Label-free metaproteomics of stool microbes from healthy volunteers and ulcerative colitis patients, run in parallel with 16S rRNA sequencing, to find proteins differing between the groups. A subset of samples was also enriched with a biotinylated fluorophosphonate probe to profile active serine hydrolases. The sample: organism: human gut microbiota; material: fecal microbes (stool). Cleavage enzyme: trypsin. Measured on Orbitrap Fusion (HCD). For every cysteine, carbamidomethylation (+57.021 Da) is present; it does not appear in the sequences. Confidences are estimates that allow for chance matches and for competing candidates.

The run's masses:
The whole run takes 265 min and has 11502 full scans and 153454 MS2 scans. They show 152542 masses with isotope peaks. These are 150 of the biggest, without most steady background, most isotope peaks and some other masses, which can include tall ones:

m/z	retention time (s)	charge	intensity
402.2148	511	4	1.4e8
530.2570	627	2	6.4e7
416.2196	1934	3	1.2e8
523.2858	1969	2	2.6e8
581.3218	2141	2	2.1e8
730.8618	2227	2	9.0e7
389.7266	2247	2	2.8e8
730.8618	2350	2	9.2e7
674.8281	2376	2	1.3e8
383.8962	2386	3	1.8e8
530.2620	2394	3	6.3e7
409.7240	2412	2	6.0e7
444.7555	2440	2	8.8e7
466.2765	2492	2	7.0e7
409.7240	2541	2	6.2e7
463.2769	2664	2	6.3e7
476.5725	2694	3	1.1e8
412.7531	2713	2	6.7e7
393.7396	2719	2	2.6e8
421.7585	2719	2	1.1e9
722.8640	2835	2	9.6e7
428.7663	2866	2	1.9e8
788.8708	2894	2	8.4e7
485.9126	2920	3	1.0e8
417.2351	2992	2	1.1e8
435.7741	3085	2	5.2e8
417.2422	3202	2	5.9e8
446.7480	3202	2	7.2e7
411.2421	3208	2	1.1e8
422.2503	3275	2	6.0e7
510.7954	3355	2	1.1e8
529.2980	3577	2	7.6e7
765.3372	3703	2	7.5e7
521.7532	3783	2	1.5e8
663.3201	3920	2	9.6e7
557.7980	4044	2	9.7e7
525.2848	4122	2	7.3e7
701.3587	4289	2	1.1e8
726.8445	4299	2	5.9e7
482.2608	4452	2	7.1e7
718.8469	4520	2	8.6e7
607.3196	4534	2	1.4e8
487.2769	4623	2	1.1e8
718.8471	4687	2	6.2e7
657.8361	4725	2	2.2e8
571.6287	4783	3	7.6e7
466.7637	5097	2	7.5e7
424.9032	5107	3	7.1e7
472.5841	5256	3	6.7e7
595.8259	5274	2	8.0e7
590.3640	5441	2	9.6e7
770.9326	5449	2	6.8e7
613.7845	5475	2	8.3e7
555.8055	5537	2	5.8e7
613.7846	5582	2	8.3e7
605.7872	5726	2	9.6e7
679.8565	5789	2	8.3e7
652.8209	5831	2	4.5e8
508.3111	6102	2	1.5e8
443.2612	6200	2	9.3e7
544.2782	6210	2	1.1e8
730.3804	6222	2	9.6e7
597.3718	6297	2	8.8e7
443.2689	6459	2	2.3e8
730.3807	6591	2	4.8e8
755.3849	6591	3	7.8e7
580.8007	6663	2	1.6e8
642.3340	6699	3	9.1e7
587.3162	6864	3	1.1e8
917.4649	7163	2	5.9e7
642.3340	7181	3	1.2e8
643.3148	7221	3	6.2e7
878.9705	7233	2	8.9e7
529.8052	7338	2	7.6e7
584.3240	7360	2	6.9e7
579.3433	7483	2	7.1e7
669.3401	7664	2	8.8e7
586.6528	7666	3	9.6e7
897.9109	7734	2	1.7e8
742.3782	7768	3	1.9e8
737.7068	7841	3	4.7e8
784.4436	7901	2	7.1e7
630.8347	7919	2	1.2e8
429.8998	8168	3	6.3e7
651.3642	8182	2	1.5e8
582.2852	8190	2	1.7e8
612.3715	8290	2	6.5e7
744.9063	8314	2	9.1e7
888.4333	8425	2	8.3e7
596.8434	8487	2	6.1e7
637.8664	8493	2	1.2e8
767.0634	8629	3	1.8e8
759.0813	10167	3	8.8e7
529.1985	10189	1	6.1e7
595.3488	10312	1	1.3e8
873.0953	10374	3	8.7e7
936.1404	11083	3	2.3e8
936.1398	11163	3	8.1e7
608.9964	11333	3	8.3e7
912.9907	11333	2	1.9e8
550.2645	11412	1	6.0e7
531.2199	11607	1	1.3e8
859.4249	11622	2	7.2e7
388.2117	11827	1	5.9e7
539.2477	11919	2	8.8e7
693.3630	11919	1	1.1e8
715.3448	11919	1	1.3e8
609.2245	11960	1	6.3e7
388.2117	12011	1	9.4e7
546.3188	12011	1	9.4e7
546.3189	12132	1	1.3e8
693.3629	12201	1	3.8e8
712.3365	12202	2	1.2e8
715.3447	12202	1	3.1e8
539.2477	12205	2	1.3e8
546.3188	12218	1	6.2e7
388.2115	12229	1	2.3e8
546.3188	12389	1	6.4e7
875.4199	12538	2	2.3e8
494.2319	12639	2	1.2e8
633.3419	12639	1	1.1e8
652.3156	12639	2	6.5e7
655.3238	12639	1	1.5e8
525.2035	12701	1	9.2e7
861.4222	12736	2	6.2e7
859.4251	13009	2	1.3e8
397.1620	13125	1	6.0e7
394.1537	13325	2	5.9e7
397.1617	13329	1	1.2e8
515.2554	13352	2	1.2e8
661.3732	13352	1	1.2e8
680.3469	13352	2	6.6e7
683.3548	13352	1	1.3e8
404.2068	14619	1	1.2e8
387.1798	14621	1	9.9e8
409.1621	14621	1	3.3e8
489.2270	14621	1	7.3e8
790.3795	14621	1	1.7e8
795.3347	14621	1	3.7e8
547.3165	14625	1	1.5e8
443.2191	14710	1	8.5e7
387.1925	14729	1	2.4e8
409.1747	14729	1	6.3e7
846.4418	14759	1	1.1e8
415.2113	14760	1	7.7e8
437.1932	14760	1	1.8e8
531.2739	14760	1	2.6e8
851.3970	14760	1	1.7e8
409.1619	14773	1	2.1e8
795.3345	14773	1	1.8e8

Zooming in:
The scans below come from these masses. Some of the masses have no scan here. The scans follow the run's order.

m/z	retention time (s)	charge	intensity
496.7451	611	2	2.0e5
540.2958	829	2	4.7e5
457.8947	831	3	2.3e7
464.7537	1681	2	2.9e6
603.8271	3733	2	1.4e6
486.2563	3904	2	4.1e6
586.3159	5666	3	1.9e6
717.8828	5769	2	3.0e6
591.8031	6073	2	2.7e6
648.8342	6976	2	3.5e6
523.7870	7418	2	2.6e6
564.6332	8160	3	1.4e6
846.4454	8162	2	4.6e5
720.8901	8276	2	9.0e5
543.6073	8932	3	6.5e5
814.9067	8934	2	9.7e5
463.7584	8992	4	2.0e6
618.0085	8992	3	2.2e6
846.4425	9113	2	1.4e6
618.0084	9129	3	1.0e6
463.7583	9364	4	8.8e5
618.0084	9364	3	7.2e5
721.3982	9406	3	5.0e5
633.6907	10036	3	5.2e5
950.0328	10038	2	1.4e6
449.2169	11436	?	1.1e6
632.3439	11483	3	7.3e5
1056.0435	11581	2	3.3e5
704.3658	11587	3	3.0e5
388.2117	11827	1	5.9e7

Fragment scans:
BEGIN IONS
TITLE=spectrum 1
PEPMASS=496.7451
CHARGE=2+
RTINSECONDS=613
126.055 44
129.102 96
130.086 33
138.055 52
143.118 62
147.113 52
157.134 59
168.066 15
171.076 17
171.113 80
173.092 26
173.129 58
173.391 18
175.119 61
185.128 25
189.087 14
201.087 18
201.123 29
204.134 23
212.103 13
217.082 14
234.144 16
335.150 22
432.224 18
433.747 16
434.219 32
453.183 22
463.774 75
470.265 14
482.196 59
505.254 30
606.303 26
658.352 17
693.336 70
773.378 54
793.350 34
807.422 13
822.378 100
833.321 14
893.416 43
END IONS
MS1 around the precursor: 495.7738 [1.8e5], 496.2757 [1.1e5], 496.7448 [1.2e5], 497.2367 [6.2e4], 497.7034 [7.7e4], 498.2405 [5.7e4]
Peak annotations: a2 = 143.118; b2 = 171.113; y1 = 175.119; y2 = 335.150; y3 = 434.219; y4 = 505.254; y5 = 606.303; y6 = 693.336; y7 = 822.378; y8 = 893.416
Proposed peptide: VAESTAVCR
Confidence: 99%

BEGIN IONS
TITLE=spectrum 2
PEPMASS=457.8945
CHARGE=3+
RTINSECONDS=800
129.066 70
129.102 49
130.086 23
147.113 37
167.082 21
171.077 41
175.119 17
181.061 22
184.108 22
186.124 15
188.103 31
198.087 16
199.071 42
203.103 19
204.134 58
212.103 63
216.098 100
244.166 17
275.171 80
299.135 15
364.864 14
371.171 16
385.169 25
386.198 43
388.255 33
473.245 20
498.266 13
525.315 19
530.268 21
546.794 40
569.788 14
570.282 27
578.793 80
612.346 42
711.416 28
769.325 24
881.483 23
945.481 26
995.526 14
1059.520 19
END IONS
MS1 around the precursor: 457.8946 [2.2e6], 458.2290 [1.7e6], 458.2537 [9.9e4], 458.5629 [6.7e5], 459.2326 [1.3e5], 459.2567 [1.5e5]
Peak annotations: no ion series assigned
Proposed peptide: no confident match

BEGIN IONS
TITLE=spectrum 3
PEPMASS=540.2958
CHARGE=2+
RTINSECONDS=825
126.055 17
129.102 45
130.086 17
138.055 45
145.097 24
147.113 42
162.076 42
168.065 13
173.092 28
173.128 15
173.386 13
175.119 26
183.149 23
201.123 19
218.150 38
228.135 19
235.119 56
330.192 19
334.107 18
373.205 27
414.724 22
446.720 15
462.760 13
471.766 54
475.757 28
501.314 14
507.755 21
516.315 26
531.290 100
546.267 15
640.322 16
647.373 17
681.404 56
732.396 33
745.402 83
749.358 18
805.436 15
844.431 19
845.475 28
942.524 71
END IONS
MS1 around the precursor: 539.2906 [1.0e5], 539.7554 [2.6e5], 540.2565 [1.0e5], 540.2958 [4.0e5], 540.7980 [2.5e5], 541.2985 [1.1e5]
Peak annotations: y1-H2O = 129.102; y1-NH3 = 130.086; y1 = 147.113; y2-NH3 = 201.123; y2 = 218.150; b2 = 235.119; b3-H2O = 330.192; y8-NH3++ = 414.724; y9-H2O++ = 462.760; y9++ = 471.766; y5 = 516.315; parent-H2O++ = 531.290; b5-H2O = 546.267; b7 = 749.358; b8-H2O = 844.431; y8 = 845.475; y9 = 942.524
Proposed peptide: HPLTDQGIAK
Confidence: 99%

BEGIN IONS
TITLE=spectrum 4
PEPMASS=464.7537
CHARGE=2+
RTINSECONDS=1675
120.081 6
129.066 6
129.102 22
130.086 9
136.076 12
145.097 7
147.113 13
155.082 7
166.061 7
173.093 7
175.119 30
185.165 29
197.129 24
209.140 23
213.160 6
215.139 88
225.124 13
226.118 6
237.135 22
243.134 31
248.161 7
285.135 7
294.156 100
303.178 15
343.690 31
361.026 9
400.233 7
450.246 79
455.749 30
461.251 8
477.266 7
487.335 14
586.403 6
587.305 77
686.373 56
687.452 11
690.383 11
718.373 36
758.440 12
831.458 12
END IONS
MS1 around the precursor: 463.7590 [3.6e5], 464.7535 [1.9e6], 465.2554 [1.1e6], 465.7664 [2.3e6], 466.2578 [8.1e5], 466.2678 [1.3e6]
Peak annotations: Imm-F = 120.081; y1 = 175.119; int(IV-CO) = 185.165; int(VH-CO) = 209.140; int(IV) = 213.160; a2 = 215.139; b2-H2O = 225.124; int(VH) = 237.135; b2 = 243.134; int(HF) = 285.135; y4++ = 294.156; y2 = 303.178; y5++ = 343.690; y6++ = 400.233; y3 = 450.246; parent-H2O++ = 455.749; b4-H2O = 461.251; y4 = 587.305; y5 = 686.373
Proposed peptide: EIVHFQR
Confidence: 99%

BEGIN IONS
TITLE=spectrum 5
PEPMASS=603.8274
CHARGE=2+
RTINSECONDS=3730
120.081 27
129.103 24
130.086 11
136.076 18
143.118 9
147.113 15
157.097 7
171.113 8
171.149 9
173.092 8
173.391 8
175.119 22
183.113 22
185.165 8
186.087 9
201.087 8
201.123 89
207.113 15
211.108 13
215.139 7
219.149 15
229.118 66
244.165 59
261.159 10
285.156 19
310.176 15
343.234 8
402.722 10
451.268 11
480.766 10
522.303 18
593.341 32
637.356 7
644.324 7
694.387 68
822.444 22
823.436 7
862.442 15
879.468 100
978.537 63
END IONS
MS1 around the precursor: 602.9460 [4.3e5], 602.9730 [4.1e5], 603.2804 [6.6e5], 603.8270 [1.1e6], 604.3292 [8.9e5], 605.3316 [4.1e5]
Peak annotations: int(VG-CO) = 129.103; Imm-Y = 136.076; int(VG) = 157.097; int(TA) = 173.092; y1 = 175.119; int(GQ) = 186.087; a2 = 201.123; b2-H2O = 211.108; b2 = 229.118; int(VGQ) = 285.156; b3-H2O = 310.176; y7-H2O++ = 402.722; y3 = 451.268; y9-H2O++ = 480.766; y4 = 522.303; y5 = 593.341; y6 = 694.387; y7 = 822.444; y8-NH3 = 862.442; y8 = 879.468; y9 = 978.537
Proposed peptide: EVVGQTAAYIR
Confidence: 99%

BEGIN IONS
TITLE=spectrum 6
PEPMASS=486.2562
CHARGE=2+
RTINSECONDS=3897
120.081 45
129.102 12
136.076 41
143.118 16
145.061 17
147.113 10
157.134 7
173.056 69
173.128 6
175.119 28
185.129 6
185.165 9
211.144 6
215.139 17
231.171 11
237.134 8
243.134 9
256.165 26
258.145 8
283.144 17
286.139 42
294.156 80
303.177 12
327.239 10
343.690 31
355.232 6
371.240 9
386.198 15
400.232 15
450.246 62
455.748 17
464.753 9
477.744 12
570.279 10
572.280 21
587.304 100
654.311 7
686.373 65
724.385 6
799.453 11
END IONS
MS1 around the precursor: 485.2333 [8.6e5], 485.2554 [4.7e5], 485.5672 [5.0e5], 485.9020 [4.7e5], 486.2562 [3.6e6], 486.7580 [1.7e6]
Against scan 4, the neutral mass is about 43.00 Da heavier. Recurring here: that scan's y1, y2, y3, y4, y4++, y5, y5++ and y6++. Moved by the same mass: scan 4's b2 to 286.139.
Peak annotations: Imm-F = 120.081; a1 = 145.061; b1 = 173.056; y1 = 175.119; int(VH) = 237.134; a2 = 258.145; b2 = 286.139; y4++ = 294.156; y2 = 303.177; y5++ = 343.690; y6++ = 400.232; y3 = 450.246; parent-NH3++ = 477.744; y4-NH3 = 570.279; y4 = 587.304; y5 = 686.373; y6 = 799.453
Proposed peptide: [+43.0058]-EIVHFQR
Confidence: 90%

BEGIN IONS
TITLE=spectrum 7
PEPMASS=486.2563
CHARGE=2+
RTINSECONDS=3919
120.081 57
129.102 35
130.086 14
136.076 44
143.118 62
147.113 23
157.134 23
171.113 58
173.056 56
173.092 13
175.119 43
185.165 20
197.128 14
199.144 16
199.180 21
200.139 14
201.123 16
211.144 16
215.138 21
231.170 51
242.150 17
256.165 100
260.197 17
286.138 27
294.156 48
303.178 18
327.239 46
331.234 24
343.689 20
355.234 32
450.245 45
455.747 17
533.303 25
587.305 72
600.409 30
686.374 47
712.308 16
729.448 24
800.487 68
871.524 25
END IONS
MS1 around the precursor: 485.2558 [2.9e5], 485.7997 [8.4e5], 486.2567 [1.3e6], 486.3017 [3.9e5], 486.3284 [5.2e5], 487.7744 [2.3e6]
Same precursor as scan 6 and at about the same time. The peaks in common include scan 6's b2, y1, y2, y3, y4, y4++, y5 and y5++.
Peak annotations: Imm-F = 120.081; b1 = 173.056; y1 = 175.119; b2 = 286.138; y4++ = 294.156; y2 = 303.178; y5++ = 343.689; y3 = 450.245; y4 = 587.305; y5 = 686.374
Proposed peptide: [+43.0058]-EIVHFQR
Confidence: 90%

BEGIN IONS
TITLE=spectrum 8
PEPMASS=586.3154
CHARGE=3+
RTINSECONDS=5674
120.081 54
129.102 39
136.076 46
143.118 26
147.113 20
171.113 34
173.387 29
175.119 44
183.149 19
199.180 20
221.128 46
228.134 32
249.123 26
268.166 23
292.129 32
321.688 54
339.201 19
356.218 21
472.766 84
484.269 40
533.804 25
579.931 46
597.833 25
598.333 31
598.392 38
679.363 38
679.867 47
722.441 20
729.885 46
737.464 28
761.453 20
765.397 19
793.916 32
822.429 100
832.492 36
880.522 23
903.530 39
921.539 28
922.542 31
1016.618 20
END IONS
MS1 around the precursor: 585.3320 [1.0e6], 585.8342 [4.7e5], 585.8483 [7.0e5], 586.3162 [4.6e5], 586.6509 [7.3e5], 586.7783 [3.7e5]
Peak annotations: Imm-Y = 136.076; a2 = 143.118; b2 = 171.113; y1 = 175.119; b3 = 228.134; int(YQ) = 292.129; y5++ = 321.688; y8++ = 484.269; y9++ = 533.804; y10++ = 597.833; y10++ isotope = 598.333; y11++ = 679.363; y11++ isotope = 679.867; y12++ = 729.885; y14++ = 793.916; y15++ = 822.429
Proposed peptide: IGGATYQVPIDVRPDR
Confidence: 99%

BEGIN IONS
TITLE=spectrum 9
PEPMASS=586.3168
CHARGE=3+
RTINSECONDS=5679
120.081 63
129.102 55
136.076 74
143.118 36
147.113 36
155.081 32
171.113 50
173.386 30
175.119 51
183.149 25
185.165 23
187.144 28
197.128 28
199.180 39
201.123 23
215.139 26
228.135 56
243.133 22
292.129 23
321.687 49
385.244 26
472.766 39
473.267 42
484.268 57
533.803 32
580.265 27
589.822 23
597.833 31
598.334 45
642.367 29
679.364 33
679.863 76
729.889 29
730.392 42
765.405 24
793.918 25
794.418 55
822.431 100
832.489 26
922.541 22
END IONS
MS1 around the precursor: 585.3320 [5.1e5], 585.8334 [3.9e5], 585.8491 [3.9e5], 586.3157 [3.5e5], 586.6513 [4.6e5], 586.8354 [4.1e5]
The same precursor as scan 8 and at about the same time. The peaks in common include that scan's y5++, y8++, y9++, y10++, y11++, y12++, y14++ and y15++.
Peak annotations: Imm-Y = 136.076; a2 = 143.118; b2 = 171.113; y1 = 175.119; int(VP) = 197.128; b3 = 228.135; int(YQ) = 292.129; y5++ = 321.687; y8++ = 484.268; y9++ = 533.803; y10++ = 597.833; y10++ isotope = 598.334; y5 = 642.367; y11++ = 679.364; y12++ = 729.889; y12++ isotope = 730.392; y13++ = 765.405; y14++ = 793.918; y15++ = 822.431
Proposed peptide: IGGATYQVPIDVRPDR
Confidence: 99%

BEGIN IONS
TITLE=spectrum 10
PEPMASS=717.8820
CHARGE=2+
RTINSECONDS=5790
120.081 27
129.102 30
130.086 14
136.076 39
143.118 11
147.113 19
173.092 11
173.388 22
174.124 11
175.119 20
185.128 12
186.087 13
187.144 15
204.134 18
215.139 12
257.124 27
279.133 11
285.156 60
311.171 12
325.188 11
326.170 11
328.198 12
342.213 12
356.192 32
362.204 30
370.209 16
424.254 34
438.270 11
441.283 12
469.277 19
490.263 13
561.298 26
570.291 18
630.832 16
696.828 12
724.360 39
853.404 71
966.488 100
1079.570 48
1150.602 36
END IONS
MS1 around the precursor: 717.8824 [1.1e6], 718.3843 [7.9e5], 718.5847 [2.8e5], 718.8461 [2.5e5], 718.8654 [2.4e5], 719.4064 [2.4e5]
Peak annotations: a2 = 129.102; y1-NH3 = 130.086; Imm-Y = 136.076; y1 = 147.113; int(AL) = 185.128; int(GQ) = 186.087; y2 = 204.134; int(GQA) = 257.124; b3 = 285.156; a4 = 328.198; b4 = 356.192; y4 = 362.204; int(GQAL) = 370.209; a5 = 441.283; b5 = 469.277; y5 = 490.263; y6 = 561.298; y12-H2O++ = 630.832; y7 = 724.360; y8 = 853.404; y9 = 966.488; y10 = 1079.570; y11 = 1150.602
Proposed peptide: VGQALLEYAQGTGK
Confidence: 99%

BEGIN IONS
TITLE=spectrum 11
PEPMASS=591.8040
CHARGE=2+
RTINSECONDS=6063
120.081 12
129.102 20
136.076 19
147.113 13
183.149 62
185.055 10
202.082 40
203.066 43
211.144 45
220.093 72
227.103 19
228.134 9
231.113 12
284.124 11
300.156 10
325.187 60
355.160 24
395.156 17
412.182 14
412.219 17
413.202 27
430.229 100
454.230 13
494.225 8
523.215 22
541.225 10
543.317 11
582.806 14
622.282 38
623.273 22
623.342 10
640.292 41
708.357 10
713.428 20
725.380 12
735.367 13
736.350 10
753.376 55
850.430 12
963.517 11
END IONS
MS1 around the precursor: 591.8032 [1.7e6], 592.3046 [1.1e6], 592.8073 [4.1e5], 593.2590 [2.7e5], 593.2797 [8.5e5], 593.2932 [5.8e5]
Peak annotations: int(IP-CO) = 183.149; y2-H2O = 202.082; y2-NH3 = 203.066; int(IP) = 211.144; y2 = 220.093; int(PE) = 227.103; int(QV) = 228.134; b3 = 284.124; int(PIN) = 325.187; int(PEQ) = 355.160; b4-H2O = 395.156; int(GPEQ) = 412.182; y4-H2O = 412.219; y4-NH3 = 413.202; y4 = 430.229; int(PEQV) = 454.230; b5-H2O = 523.215; b5 = 541.225; y5 = 543.317; b6-H2O = 622.282; b6 = 640.292; a7 = 725.380; b7-H2O = 735.367; b7-NH3 = 736.350; b7 = 753.376; b8 = 850.430; b9 = 963.517
Proposed peptide: EGPEQVIPINS
Confidence: 99%

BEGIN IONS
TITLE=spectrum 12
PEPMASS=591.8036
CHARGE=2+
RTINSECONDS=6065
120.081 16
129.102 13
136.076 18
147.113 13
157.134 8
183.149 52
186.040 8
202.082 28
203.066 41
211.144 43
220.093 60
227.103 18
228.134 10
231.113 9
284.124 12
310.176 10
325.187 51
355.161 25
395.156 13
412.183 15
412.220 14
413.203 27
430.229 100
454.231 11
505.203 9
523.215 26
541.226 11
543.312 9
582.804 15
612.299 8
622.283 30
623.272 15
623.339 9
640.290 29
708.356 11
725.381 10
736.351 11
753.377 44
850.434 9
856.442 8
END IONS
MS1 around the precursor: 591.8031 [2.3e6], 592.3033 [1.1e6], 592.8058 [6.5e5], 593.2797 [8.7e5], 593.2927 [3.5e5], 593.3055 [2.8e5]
Same precursor as scan 11 and at about the same time. The peaks in common include that scan's b3, b5, b6, b7, b8, y2, y4 and y5.
Peak annotations: int(IP-CO) = 183.149; y2-H2O = 202.082; y2-NH3 = 203.066; int(IP) = 211.144; y2 = 220.093; int(PE) = 227.103; int(QV) = 228.134; b3 = 284.124; int(PIN) = 325.187; int(PEQ) = 355.161; b4-H2O = 395.156; int(GPEQ) = 412.183; y4-H2O = 412.220; y4-NH3 = 413.203; y4 = 430.229; int(PEQV) = 454.231; b5-H2O = 523.215; b5 = 541.226; y5 = 543.312; a6 = 612.299; b6-H2O = 622.283; b6-NH3 = 623.272; b6 = 640.290; a7 = 725.381; b7-NH3 = 736.351; b7 = 753.377; b8 = 850.434
Proposed peptide: EGPEQVIPINS
Confidence: 99%

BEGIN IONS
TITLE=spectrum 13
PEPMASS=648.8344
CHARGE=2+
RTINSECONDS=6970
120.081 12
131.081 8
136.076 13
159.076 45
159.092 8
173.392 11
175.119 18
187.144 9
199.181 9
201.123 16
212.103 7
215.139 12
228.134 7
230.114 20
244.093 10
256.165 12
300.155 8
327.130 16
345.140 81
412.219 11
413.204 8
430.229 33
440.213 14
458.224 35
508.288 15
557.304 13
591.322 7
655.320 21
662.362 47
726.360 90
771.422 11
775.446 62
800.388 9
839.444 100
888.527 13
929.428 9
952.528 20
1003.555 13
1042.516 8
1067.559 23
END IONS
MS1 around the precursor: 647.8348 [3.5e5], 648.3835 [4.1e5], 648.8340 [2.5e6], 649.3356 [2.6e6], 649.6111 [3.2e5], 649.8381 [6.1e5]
Peak annotations: Imm-F = 120.081; a2 = 131.081; b2 = 159.076; y1 = 175.119; b3-H2O = 212.103; b3 = 230.114; int(GAD) = 244.093; int(ADI) = 300.155; b4-H2O = 327.130; b4 = 345.140; a5 = 430.229; b5-H2O = 440.213; b5 = 458.224; y4 = 508.288; y5-CH4SO = 591.322; y5 = 655.320; y6-CH4SO = 662.362; y6 = 726.360; y7-CH4SO = 775.446; y7 = 839.444; y8-CH4SO = 888.527; y8 = 952.528; y9-CH4SO = 1003.555; y9 = 1067.559
Proposed peptide: TGADIIAM[+15.9949]SFVR
Confidence: 99%

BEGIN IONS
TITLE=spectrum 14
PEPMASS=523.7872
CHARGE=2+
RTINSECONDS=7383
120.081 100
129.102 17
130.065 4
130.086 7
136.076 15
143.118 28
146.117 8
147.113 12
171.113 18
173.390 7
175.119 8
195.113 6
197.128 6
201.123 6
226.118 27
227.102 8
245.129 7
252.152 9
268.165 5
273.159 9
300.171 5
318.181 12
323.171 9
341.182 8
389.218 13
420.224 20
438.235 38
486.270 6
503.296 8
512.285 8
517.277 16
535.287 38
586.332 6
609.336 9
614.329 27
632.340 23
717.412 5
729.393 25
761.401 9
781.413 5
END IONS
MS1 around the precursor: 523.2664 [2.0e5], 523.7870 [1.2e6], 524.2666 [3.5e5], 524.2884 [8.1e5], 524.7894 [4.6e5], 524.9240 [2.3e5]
Peak annotations: Imm-F = 120.081; a2 = 143.118; b2 = 171.113; int(PP) = 195.113; y2-H2O = 226.118; y2-NH3 = 227.102; int(FP) = 245.129; b3-H2O = 300.171; b3 = 318.181; y3-H2O = 323.171; y3 = 341.182; int(PPPP) = 389.218; y4-H2O = 420.224; y4 = 438.235; int(PPPPP) = 486.270; b5 = 512.285; int(PPPPQ) = 517.277; y5 = 535.287; b6 = 609.336; int(PPPPPQ) = 614.329; y6 = 632.340; y7 = 729.393
Proposed peptide: GIFPPPPPQP
Confidence: 99%

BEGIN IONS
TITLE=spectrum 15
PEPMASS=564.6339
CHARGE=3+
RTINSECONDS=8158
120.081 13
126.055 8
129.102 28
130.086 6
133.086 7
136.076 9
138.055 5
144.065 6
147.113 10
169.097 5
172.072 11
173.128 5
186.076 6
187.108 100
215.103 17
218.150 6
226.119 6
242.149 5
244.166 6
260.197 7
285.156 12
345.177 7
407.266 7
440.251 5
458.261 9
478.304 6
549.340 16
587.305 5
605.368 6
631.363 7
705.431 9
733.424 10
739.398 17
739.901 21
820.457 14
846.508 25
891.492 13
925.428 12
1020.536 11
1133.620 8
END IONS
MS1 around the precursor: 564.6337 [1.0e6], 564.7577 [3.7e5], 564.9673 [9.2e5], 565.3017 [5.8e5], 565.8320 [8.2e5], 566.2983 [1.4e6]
Peak annotations: Imm-F = 120.081; y1-H2O = 129.102; y1-NH3 = 130.086; y1 = 147.113; a2 = 187.108; b2 = 215.103; int(VAA) = 242.149; y2 = 260.197; int(TDK) = 345.177; y3 = 407.266; int(TDKL) = 458.261; y4 = 478.304; y5 = 549.340; y12++ = 631.363; y7 = 705.431; y14++ = 739.398; y14++ isotope = 739.901; y8 = 820.457; y9 = 891.492; y10 = 1020.536; y11 = 1133.620
Proposed peptide: DVTDKLEADGVAAFIK
Confidence: 99%

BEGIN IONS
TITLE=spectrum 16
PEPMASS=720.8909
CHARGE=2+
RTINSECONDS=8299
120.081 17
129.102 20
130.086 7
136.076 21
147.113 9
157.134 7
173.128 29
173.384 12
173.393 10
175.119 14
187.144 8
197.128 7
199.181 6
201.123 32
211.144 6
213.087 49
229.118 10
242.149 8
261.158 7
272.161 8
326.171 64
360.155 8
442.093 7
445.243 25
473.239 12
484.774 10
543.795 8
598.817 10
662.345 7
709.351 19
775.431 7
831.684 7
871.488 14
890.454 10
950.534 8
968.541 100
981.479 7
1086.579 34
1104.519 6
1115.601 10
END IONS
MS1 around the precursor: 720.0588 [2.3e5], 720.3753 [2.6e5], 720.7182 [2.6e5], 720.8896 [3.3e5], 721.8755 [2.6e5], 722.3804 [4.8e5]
Peak annotations: Imm-F = 120.081; y1-H2O = 129.102; y1-NH3 = 130.086; y1 = 147.113; int(DL-CO) = 201.123; b2 = 213.087; int(DL) = 229.118; int(QI) = 242.149; int(LF) = 261.158; b3 = 326.171; a4 = 445.243; b4 = 473.239; y9++ = 484.774; y8 = 871.488; y9-H2O = 950.534; y9 = 968.541; y10 = 1115.601
Proposed peptide: PDLFPPGQITDLK
Confidence: 90%

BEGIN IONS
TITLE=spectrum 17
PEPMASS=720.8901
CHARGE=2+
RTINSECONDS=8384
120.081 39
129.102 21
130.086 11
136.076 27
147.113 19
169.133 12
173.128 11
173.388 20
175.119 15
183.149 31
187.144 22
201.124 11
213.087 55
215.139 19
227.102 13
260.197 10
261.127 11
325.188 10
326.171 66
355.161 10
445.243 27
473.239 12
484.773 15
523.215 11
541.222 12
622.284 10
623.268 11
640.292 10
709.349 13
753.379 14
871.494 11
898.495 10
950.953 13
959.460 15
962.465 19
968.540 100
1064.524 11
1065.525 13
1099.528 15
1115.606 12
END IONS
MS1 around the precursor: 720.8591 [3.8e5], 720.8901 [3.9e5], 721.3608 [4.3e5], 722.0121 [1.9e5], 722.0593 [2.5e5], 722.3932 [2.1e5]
The same precursor as scan 16. Shared peaks include scan 16's b2, b3, b4, y1, y8, y9, y9++ and y10.
Peak annotations: Imm-F = 120.081; y1-H2O = 129.102; y1-NH3 = 130.086; y1 = 147.113; int(IT-CO) = 187.144; b2 = 213.087; int(IT) = 215.139; y2 = 260.197; b3 = 326.171; a4 = 445.243; b4 = 473.239; y9++ = 484.773; y8 = 871.494; y9 = 968.540; y10 = 1115.606
Proposed peptide: PDLFPPGQITDLK
Confidence: 99%

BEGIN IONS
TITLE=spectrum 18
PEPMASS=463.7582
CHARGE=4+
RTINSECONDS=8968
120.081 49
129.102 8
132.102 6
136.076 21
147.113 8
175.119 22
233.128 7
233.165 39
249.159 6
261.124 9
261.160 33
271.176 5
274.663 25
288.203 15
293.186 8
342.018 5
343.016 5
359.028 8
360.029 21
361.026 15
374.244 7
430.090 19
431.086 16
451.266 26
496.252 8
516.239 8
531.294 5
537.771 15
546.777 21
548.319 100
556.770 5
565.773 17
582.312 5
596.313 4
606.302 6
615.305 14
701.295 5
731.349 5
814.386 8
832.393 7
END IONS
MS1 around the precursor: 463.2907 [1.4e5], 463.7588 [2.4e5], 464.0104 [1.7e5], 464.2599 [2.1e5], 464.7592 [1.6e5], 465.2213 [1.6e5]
Peak annotations: Imm-F = 120.081; Imm-Y = 136.076; y1 = 175.119; int(PY-CO) = 233.128; a2 = 233.165; int(PY) = 261.124; b2 = 261.160; y2-NH3 = 271.176; y4++ = 274.663; y2 = 288.203; b3 = 374.244; y3 = 451.266; b8++ = 496.252; y13+++ = 531.294; y4 = 548.319; b10++ = 596.313
Proposed peptide: LFILDHHDSLLPYLR
Confidence: 99%

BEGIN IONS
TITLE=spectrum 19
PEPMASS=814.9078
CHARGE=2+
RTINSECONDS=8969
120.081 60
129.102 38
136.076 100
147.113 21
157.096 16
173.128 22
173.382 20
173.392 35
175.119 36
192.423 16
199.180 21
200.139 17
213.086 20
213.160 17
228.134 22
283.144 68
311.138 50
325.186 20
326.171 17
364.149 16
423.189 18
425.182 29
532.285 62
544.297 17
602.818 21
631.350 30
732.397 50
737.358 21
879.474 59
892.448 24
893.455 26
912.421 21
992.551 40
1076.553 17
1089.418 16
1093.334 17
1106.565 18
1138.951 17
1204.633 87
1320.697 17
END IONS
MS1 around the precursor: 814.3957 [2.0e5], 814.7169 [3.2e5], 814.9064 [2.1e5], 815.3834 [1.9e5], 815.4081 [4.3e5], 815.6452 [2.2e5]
Peak annotations: Imm-F = 120.081; int(VG-CO) = 129.102; Imm-Y = 136.076; int(VG) = 157.096; y1 = 175.119; int(PD) = 213.086; a2 = 283.144; b2 = 311.138; int(PDL) = 326.171; b3 = 425.182; y6 = 532.285; y12++ = 602.818; y7 = 631.350; y8 = 732.397; y9 = 879.474; y10 = 992.551; y12 = 1204.633
Proposed peptide: YFNPDLFTVGGGVSR
Confidence: 99%

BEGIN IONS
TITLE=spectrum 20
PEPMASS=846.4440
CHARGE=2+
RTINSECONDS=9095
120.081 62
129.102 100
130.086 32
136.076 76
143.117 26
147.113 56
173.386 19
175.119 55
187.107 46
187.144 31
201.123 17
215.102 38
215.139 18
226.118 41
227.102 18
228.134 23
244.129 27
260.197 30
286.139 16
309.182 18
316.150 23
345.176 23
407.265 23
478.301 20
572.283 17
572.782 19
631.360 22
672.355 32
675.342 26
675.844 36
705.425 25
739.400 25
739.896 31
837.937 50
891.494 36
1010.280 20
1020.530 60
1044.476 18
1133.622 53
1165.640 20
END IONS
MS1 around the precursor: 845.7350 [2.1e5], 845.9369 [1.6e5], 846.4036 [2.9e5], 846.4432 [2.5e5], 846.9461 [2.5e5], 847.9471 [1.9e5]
Same neutral mass as scan 15, at another charge, but 16 min later. Recurring here: that scan's y3, y4, y7, y9, y10, y11, y12++ and y14++.
Peak annotations: Imm-F = 120.081; y1-H2O = 129.102; y1-NH3 = 130.086; y1 = 147.113; a2 = 187.107; int(VT) = 201.123; b2 = 215.102; int(GVA) = 228.134; int(DK) = 244.129; y2 = 260.197; b3 = 316.150; int(TDK) = 345.176; y3 = 407.265; y4 = 478.301; b11++ = 572.283; b11++ isotope = 572.782; y12++ = 631.360; b6 = 672.355; y7 = 705.425; y14++ = 739.400; y14++ isotope = 739.896; parent-NH3++ = 837.937; y9 = 891.494; y10 = 1020.530; b10 = 1044.476; y11 = 1133.622
Proposed peptide: DVTDKLEADGVAAFIK
Confidence: 99%

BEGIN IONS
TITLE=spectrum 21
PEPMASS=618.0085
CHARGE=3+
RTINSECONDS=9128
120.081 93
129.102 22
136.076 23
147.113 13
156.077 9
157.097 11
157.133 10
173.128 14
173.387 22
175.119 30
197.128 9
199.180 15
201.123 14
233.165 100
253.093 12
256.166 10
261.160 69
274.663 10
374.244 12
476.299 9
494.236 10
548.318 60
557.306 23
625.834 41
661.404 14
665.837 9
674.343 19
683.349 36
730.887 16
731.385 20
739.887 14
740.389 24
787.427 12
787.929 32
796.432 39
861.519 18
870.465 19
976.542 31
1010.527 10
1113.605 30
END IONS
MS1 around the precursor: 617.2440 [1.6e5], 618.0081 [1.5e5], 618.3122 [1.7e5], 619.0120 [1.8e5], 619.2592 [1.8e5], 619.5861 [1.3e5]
Same neutral mass as scan 18, in a different charge state, but 3 min later. Recurring here: that scan's b2, b3, y1, y4 and y4++.
Peak annotations: Imm-F = 120.081; Imm-Y = 136.076; int(SL-CO) = 173.128; y1 = 175.119; int(SL) = 201.123; a2 = 233.165; int(DH) = 253.093; b2 = 261.160; y4++ = 274.663; b3 = 374.244; y4 = 548.318; y9++ = 557.306; y10++ = 625.834; y5 = 661.404; y11-H2O++ = 674.343; y11++ = 683.349; y12-H2O++ = 730.887; y12-H2O++ isotope = 731.385; y12++ = 739.887; y12++ isotope = 740.389; y13-H2O++ = 787.427; y13++ = 796.432; y7 = 861.519; y8 = 976.542; y9 = 1113.605
Proposed peptide: LFILDHHDSLLPYLR
Confidence: 99%

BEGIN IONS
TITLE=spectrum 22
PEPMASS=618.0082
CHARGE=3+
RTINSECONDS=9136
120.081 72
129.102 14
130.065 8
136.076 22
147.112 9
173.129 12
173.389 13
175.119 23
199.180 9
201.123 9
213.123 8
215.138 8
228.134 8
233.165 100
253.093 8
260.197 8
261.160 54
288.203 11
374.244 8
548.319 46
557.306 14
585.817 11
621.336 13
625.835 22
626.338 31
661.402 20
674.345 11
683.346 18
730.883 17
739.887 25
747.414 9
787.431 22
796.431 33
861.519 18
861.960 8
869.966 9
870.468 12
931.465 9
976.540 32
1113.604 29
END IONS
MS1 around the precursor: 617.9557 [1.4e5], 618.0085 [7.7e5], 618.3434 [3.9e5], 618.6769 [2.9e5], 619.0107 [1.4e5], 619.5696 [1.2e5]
Same precursor as scan 21 and at about the same time. Shared peaks include scan 21's y7, y8, y9, y9++, y10++, y11++, y12++ and y13++.
Peak annotations: Imm-F = 120.081; Imm-Y = 136.076; int(SL-CO) = 173.129; y1 = 175.119; int(SL) = 201.123; a2 = 233.165; int(DH) = 253.093; b2 = 261.160; y2 = 288.203; b3 = 374.244; y4 = 548.319; y9++ = 557.306; y10++ = 625.835; y10++ isotope = 626.338; y5 = 661.402; y11-H2O++ = 674.345; y11++ = 683.346; y12-H2O++ = 730.883; y12++ = 739.887; y13-H2O++ = 787.431; y13++ = 796.431; y7 = 861.519; y14++ = 869.966; y14++ isotope = 870.468; y8 = 976.540; y9 = 1113.604
Proposed peptide: LFILDHHDSLLPYLR
Confidence: 99%

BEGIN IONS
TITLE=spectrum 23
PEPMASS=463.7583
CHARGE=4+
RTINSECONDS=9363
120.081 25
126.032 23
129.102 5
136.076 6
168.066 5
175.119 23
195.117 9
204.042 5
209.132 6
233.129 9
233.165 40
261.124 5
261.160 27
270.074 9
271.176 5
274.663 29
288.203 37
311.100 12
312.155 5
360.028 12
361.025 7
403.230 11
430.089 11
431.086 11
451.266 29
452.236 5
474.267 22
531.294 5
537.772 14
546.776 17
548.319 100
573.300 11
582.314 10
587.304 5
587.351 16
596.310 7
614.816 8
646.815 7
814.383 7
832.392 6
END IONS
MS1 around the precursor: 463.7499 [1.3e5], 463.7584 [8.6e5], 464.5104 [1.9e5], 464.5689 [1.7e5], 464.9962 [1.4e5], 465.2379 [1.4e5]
Same precursor as scan 18, but 7 min later. The peaks in common include scan 18's b2, b10++, y1, y2, y3, y4, y4++ and y13+++.
Peak annotations: Imm-F = 120.081; Imm-Y = 136.076; y1 = 175.119; int(PY-CO) = 233.129; a2 = 233.165; int(PY) = 261.124; b2 = 261.160; y2-NH3 = 271.176; y4++ = 274.663; y2 = 288.203; y3 = 451.266; y13+++ = 531.294; y4 = 548.319; b10-H2O++ = 587.304; b10++ = 596.310
Proposed peptide: LFILDHHDSLLPYLR
Confidence: 90%

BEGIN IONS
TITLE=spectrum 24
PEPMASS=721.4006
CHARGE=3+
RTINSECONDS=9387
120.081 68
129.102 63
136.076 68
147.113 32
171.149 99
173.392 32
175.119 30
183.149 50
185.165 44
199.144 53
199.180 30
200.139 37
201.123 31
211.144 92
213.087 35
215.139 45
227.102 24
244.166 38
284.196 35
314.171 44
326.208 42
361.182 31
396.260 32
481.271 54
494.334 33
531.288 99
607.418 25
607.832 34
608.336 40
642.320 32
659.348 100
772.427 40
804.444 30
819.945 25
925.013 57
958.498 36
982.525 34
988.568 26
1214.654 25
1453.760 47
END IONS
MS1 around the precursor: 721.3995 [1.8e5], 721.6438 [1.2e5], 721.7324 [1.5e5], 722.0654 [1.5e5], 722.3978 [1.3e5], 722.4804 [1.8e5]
Peak annotations: a2 = 171.149; y1 = 175.119; int(PL-CO) = 183.149; b2 = 199.144; int(PL) = 211.144; int(DP) = 213.087; b3 = 314.171; y3 = 361.182; int(PLGK) = 396.260; y5 = 531.288; y6-NH3 = 642.320; y6 = 659.348; y7 = 772.427; y16++ = 819.945; y18++ = 925.013; y9 = 958.498; y19++ = 982.525; y14 = 1453.760
Proposed peptide: VVDPLGKPIDGLGEIQGIEGR
Confidence: 50%
Not ruled out: VVDPLGKPLDGLGEIQGIEGR 50%

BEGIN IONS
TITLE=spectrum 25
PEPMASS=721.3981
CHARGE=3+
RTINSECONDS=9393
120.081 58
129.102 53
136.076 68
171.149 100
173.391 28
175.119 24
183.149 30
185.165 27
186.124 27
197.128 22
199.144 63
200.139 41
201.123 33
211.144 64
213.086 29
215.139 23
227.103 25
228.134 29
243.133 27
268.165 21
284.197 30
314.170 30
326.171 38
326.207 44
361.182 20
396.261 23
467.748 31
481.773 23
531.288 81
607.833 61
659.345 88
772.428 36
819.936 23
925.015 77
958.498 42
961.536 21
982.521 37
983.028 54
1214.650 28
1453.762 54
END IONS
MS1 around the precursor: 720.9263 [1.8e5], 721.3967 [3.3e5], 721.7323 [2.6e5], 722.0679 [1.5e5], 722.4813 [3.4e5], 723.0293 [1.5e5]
Peak annotations: a2 = 171.149; y1 = 175.119; int(PL-CO) = 183.149; int(GK) = 186.124; b2 = 199.144; int(PL) = 211.144; int(DP) = 213.086; int(EI-CO) = 215.139; int(GLG) = 228.134; int(EI) = 243.133; int(PLG) = 268.165; b3 = 314.170; int(DPL) = 326.171; y3 = 361.182; int(PLGK) = 396.261; y5 = 531.288; y6 = 659.345; y7 = 772.428; y16++ = 819.936; y18++ = 925.015; y9 = 958.498; y19++ = 982.521; y19++ isotope = 983.028; y14 = 1453.762
Proposed peptide: VVDPLGKPIDGLGEIQGIEGR
Confidence: 50%
Not ruled out: VVDPLGKPLDGLGEIQGIEGR 50%

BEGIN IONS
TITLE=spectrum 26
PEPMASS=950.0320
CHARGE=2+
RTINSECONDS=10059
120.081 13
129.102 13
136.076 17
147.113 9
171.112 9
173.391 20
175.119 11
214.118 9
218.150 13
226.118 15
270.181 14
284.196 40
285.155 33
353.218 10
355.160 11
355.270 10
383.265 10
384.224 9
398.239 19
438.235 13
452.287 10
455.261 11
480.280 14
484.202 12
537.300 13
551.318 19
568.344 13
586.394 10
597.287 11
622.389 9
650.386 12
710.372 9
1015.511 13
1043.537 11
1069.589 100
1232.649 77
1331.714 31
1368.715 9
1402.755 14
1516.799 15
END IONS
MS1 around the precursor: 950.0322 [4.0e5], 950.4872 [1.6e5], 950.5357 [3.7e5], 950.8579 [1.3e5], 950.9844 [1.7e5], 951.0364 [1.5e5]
Peak annotations: y1-H2O = 129.102; Imm-Y = 136.076; y1 = 147.113; b2 = 171.112; int(VN) = 214.118; y2 = 218.150; int(PQ) = 226.118; int(GLV) = 270.181; b3 = 284.196; int(VNA) = 285.155; int(PQE) = 355.160; a4 = 355.270; b4 = 383.265; int(GLVN) = 384.224; int(LVNA) = 398.239; b5-NH3 = 480.280; int(PQEE) = 484.202; b6-NH3 = 551.318; b6 = 568.344; y6 = 586.394; int(PQEEL) = 597.287; b7-NH3 = 650.386; int(PQEELL) = 710.372; y10 = 1069.589; y11 = 1232.649; y12 = 1331.714; y13 = 1402.755; y14 = 1516.799
Proposed peptide: IGLVNAVYPQEELLAAAK
Confidence: 99%

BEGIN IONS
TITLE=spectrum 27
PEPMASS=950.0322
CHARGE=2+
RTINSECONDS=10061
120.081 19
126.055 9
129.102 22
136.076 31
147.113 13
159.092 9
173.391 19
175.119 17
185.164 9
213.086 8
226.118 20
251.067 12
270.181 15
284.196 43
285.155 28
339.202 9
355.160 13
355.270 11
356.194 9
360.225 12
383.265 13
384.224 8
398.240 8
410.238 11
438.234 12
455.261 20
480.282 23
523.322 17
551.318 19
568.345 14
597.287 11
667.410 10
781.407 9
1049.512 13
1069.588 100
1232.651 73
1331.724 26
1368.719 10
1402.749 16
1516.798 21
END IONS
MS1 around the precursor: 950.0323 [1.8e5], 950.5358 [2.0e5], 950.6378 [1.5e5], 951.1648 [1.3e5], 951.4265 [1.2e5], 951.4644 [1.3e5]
The same precursor as scan 26 and at about the same time. Recurring here: that scan's b4, b6, y1, y10, y11, y12, y13 and y14.
Peak annotations: y1-H2O = 129.102; Imm-Y = 136.076; y1 = 147.113; int(PQ) = 226.118; int(GLV) = 270.181; b3 = 284.196; int(VNA) = 285.155; int(PQE) = 355.160; a4 = 355.270; y4 = 360.225; b4 = 383.265; int(GLVN) = 384.224; int(LVNA) = 398.240; b5-NH3 = 480.282; b6-NH3 = 551.318; b6 = 568.345; int(PQEEL) = 597.287; b7 = 667.410; y10 = 1069.588; y11 = 1232.651; y12 = 1331.724; y13 = 1402.749; y14 = 1516.798
Proposed peptide: IGLVNAVYPQEELLAAAK
Confidence: 90%

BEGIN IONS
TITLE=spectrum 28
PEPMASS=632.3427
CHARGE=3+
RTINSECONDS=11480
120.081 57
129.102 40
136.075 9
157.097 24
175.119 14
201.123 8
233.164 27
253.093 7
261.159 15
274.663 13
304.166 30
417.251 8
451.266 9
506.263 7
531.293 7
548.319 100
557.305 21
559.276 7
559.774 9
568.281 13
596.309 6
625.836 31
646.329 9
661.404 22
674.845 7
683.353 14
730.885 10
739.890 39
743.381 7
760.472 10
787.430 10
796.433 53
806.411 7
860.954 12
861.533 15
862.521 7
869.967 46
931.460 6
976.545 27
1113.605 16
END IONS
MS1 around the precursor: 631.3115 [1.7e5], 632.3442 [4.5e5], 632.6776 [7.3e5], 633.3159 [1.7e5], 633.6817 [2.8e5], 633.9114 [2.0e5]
Compared with scan 23, this peptide measures about 43.00 Da heavier. Recurring here: that scan's y1, y3, y4 and y4++. Shifted by that mass: scan 23's b2 to 304.166.
Peak annotations: Imm-F = 120.081; a1 = 129.102; Imm-Y = 136.075; b1 = 157.097; y1 = 175.119; int(SL) = 201.123; int(FI-CO) = 233.164; int(DH) = 253.093; int(FI) = 261.159; y4++ = 274.663; b2 = 304.166; b3 = 417.251; y3 = 451.266; y4-NH3 = 531.293; y4 = 548.319; y9++ = 557.305; y10++ = 625.836; y5 = 661.404; y11++ = 683.353; y12-H2O++ = 730.885; y12++ = 739.890; y13-H2O++ = 787.430; y13++ = 796.433; b14++ = 860.954; y14++ = 869.967; y8 = 976.545; y9 = 1113.605
Proposed peptide: [+43.0058]-LFILDHHDSLLPYLR
Confidence: 85%
Not ruled out: anything else 15%

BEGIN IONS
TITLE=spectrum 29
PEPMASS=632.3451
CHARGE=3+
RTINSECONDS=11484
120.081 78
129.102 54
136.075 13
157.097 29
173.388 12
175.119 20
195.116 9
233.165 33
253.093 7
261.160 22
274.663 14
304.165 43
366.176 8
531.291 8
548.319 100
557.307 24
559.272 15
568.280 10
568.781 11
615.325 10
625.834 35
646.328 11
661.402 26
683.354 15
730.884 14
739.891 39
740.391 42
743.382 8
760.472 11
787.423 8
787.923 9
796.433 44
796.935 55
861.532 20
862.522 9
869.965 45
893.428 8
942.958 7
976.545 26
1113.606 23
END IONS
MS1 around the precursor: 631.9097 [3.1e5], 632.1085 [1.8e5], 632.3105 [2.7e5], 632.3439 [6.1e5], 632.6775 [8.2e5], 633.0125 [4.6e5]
Same precursor as scan 28 and at about the same time. The peaks in common include that scan's y8, y9, y9++, y10++, y11++, y12++, y13++ and y14++.
Peak annotations: Imm-F = 120.081; a1 = 129.102; Imm-Y = 136.075; b1 = 157.097; y1 = 175.119; int(FI-CO) = 233.165; int(DH) = 253.093; int(FI) = 261.160; y4++ = 274.663; b2 = 304.165; int(LDH) = 366.176; y4-NH3 = 531.291; y4 = 548.319; y9++ = 557.307; y10++ = 625.834; y5 = 661.402; y11++ = 683.354; y12-H2O++ = 730.884; y12++ = 739.891; y12++ isotope = 740.391; y13-H2O++ = 787.423; y13-NH3++ = 787.923; y13++ = 796.433; y13++ isotope = 796.935; y14++ = 869.965; y8 = 976.545; y9 = 1113.606
Proposed peptide: [+43.0058]-LFILDHHDSLLPYLR
Confidence: 80%
Not ruled out: anything else 20%

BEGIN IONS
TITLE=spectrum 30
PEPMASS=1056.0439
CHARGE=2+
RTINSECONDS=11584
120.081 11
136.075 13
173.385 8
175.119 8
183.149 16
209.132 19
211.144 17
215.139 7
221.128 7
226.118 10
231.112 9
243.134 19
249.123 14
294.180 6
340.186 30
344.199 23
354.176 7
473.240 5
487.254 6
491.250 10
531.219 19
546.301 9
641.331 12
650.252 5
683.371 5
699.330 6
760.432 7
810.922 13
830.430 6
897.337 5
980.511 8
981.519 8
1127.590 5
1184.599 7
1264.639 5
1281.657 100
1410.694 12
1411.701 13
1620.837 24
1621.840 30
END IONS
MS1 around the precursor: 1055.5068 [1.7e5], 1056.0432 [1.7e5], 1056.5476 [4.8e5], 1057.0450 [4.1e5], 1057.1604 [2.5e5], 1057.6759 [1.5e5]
Peak annotations: Imm-F = 120.081; Imm-Y = 136.075; y1 = 175.119; int(PL-CO) = 183.149; int(PL) = 211.144; int(TI) = 215.139; a2 = 221.128; b2-H2O = 231.112; int(IE) = 243.134; b2 = 249.123; int(IEP) = 340.186; b3-H2O = 344.199; b4-H2O = 473.240; b4 = 491.250; y5 = 546.301; y12++ = 641.331; b6-H2O = 683.371; y7 = 760.432; y15++ = 810.922; b7 = 830.430; y9 = 980.511; y9 isotope = 981.519; y10 = 1127.590; y11 = 1184.599; y12-NH3 = 1264.639; y12 = 1281.657; y13 = 1410.694; y13 isotope = 1411.701; y15 = 1620.837; y15 isotope = 1621.840
Proposed peptide: FTIEPLEPGFGYTLGNSLR
Confidence: 99%

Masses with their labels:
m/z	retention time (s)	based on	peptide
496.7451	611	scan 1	VAESTAVCR
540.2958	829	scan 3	HPLTDQGIAK
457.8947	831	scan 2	unknown
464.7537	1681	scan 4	EIVHFQR
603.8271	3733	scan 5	EVVGQTAAYIR
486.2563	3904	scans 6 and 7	[+43.0058]-EIVHFQR
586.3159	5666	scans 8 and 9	IGGATYQVPIDVRPDR
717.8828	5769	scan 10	VGQALLEYAQGTGK
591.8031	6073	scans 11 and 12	EGPEQVIPINS
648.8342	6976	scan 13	TGADIIAM[+15.9949]SFVR
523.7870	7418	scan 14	GIFPPPPPQP
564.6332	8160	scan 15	DVTDKLEADGVAAFIK
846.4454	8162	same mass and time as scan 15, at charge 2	DVTDKLEADGVAAFIK
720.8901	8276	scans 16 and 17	PDLFPPGQITDLK
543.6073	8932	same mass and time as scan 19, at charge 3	YFNPDLFTVGGGVSR
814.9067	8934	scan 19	YFNPDLFTVGGGVSR
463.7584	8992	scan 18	LFILDHHDSLLPYLR
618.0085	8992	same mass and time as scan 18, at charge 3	LFILDHHDSLLPYLR
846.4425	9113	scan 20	DVTDKLEADGVAAFIK
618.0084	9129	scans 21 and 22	LFILDHHDSLLPYLR
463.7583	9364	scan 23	LFILDHHDSLLPYLR
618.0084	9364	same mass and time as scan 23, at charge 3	LFILDHHDSLLPYLR
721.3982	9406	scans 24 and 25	VVDPLGKPIDGLGEIQGIEGR (I or L uncertain)
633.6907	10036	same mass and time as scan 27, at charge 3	IGLVNAVYPQEELLAAAK
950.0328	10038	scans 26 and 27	IGLVNAVYPQEELLAAAK
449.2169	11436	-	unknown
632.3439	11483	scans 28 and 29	[+43.0058]-LFILDHHDSLLPYLR
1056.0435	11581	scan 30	FTIEPLEPGFGYTLGNSLR
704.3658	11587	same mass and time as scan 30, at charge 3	FTIEPLEPGFGYTLGNSLR
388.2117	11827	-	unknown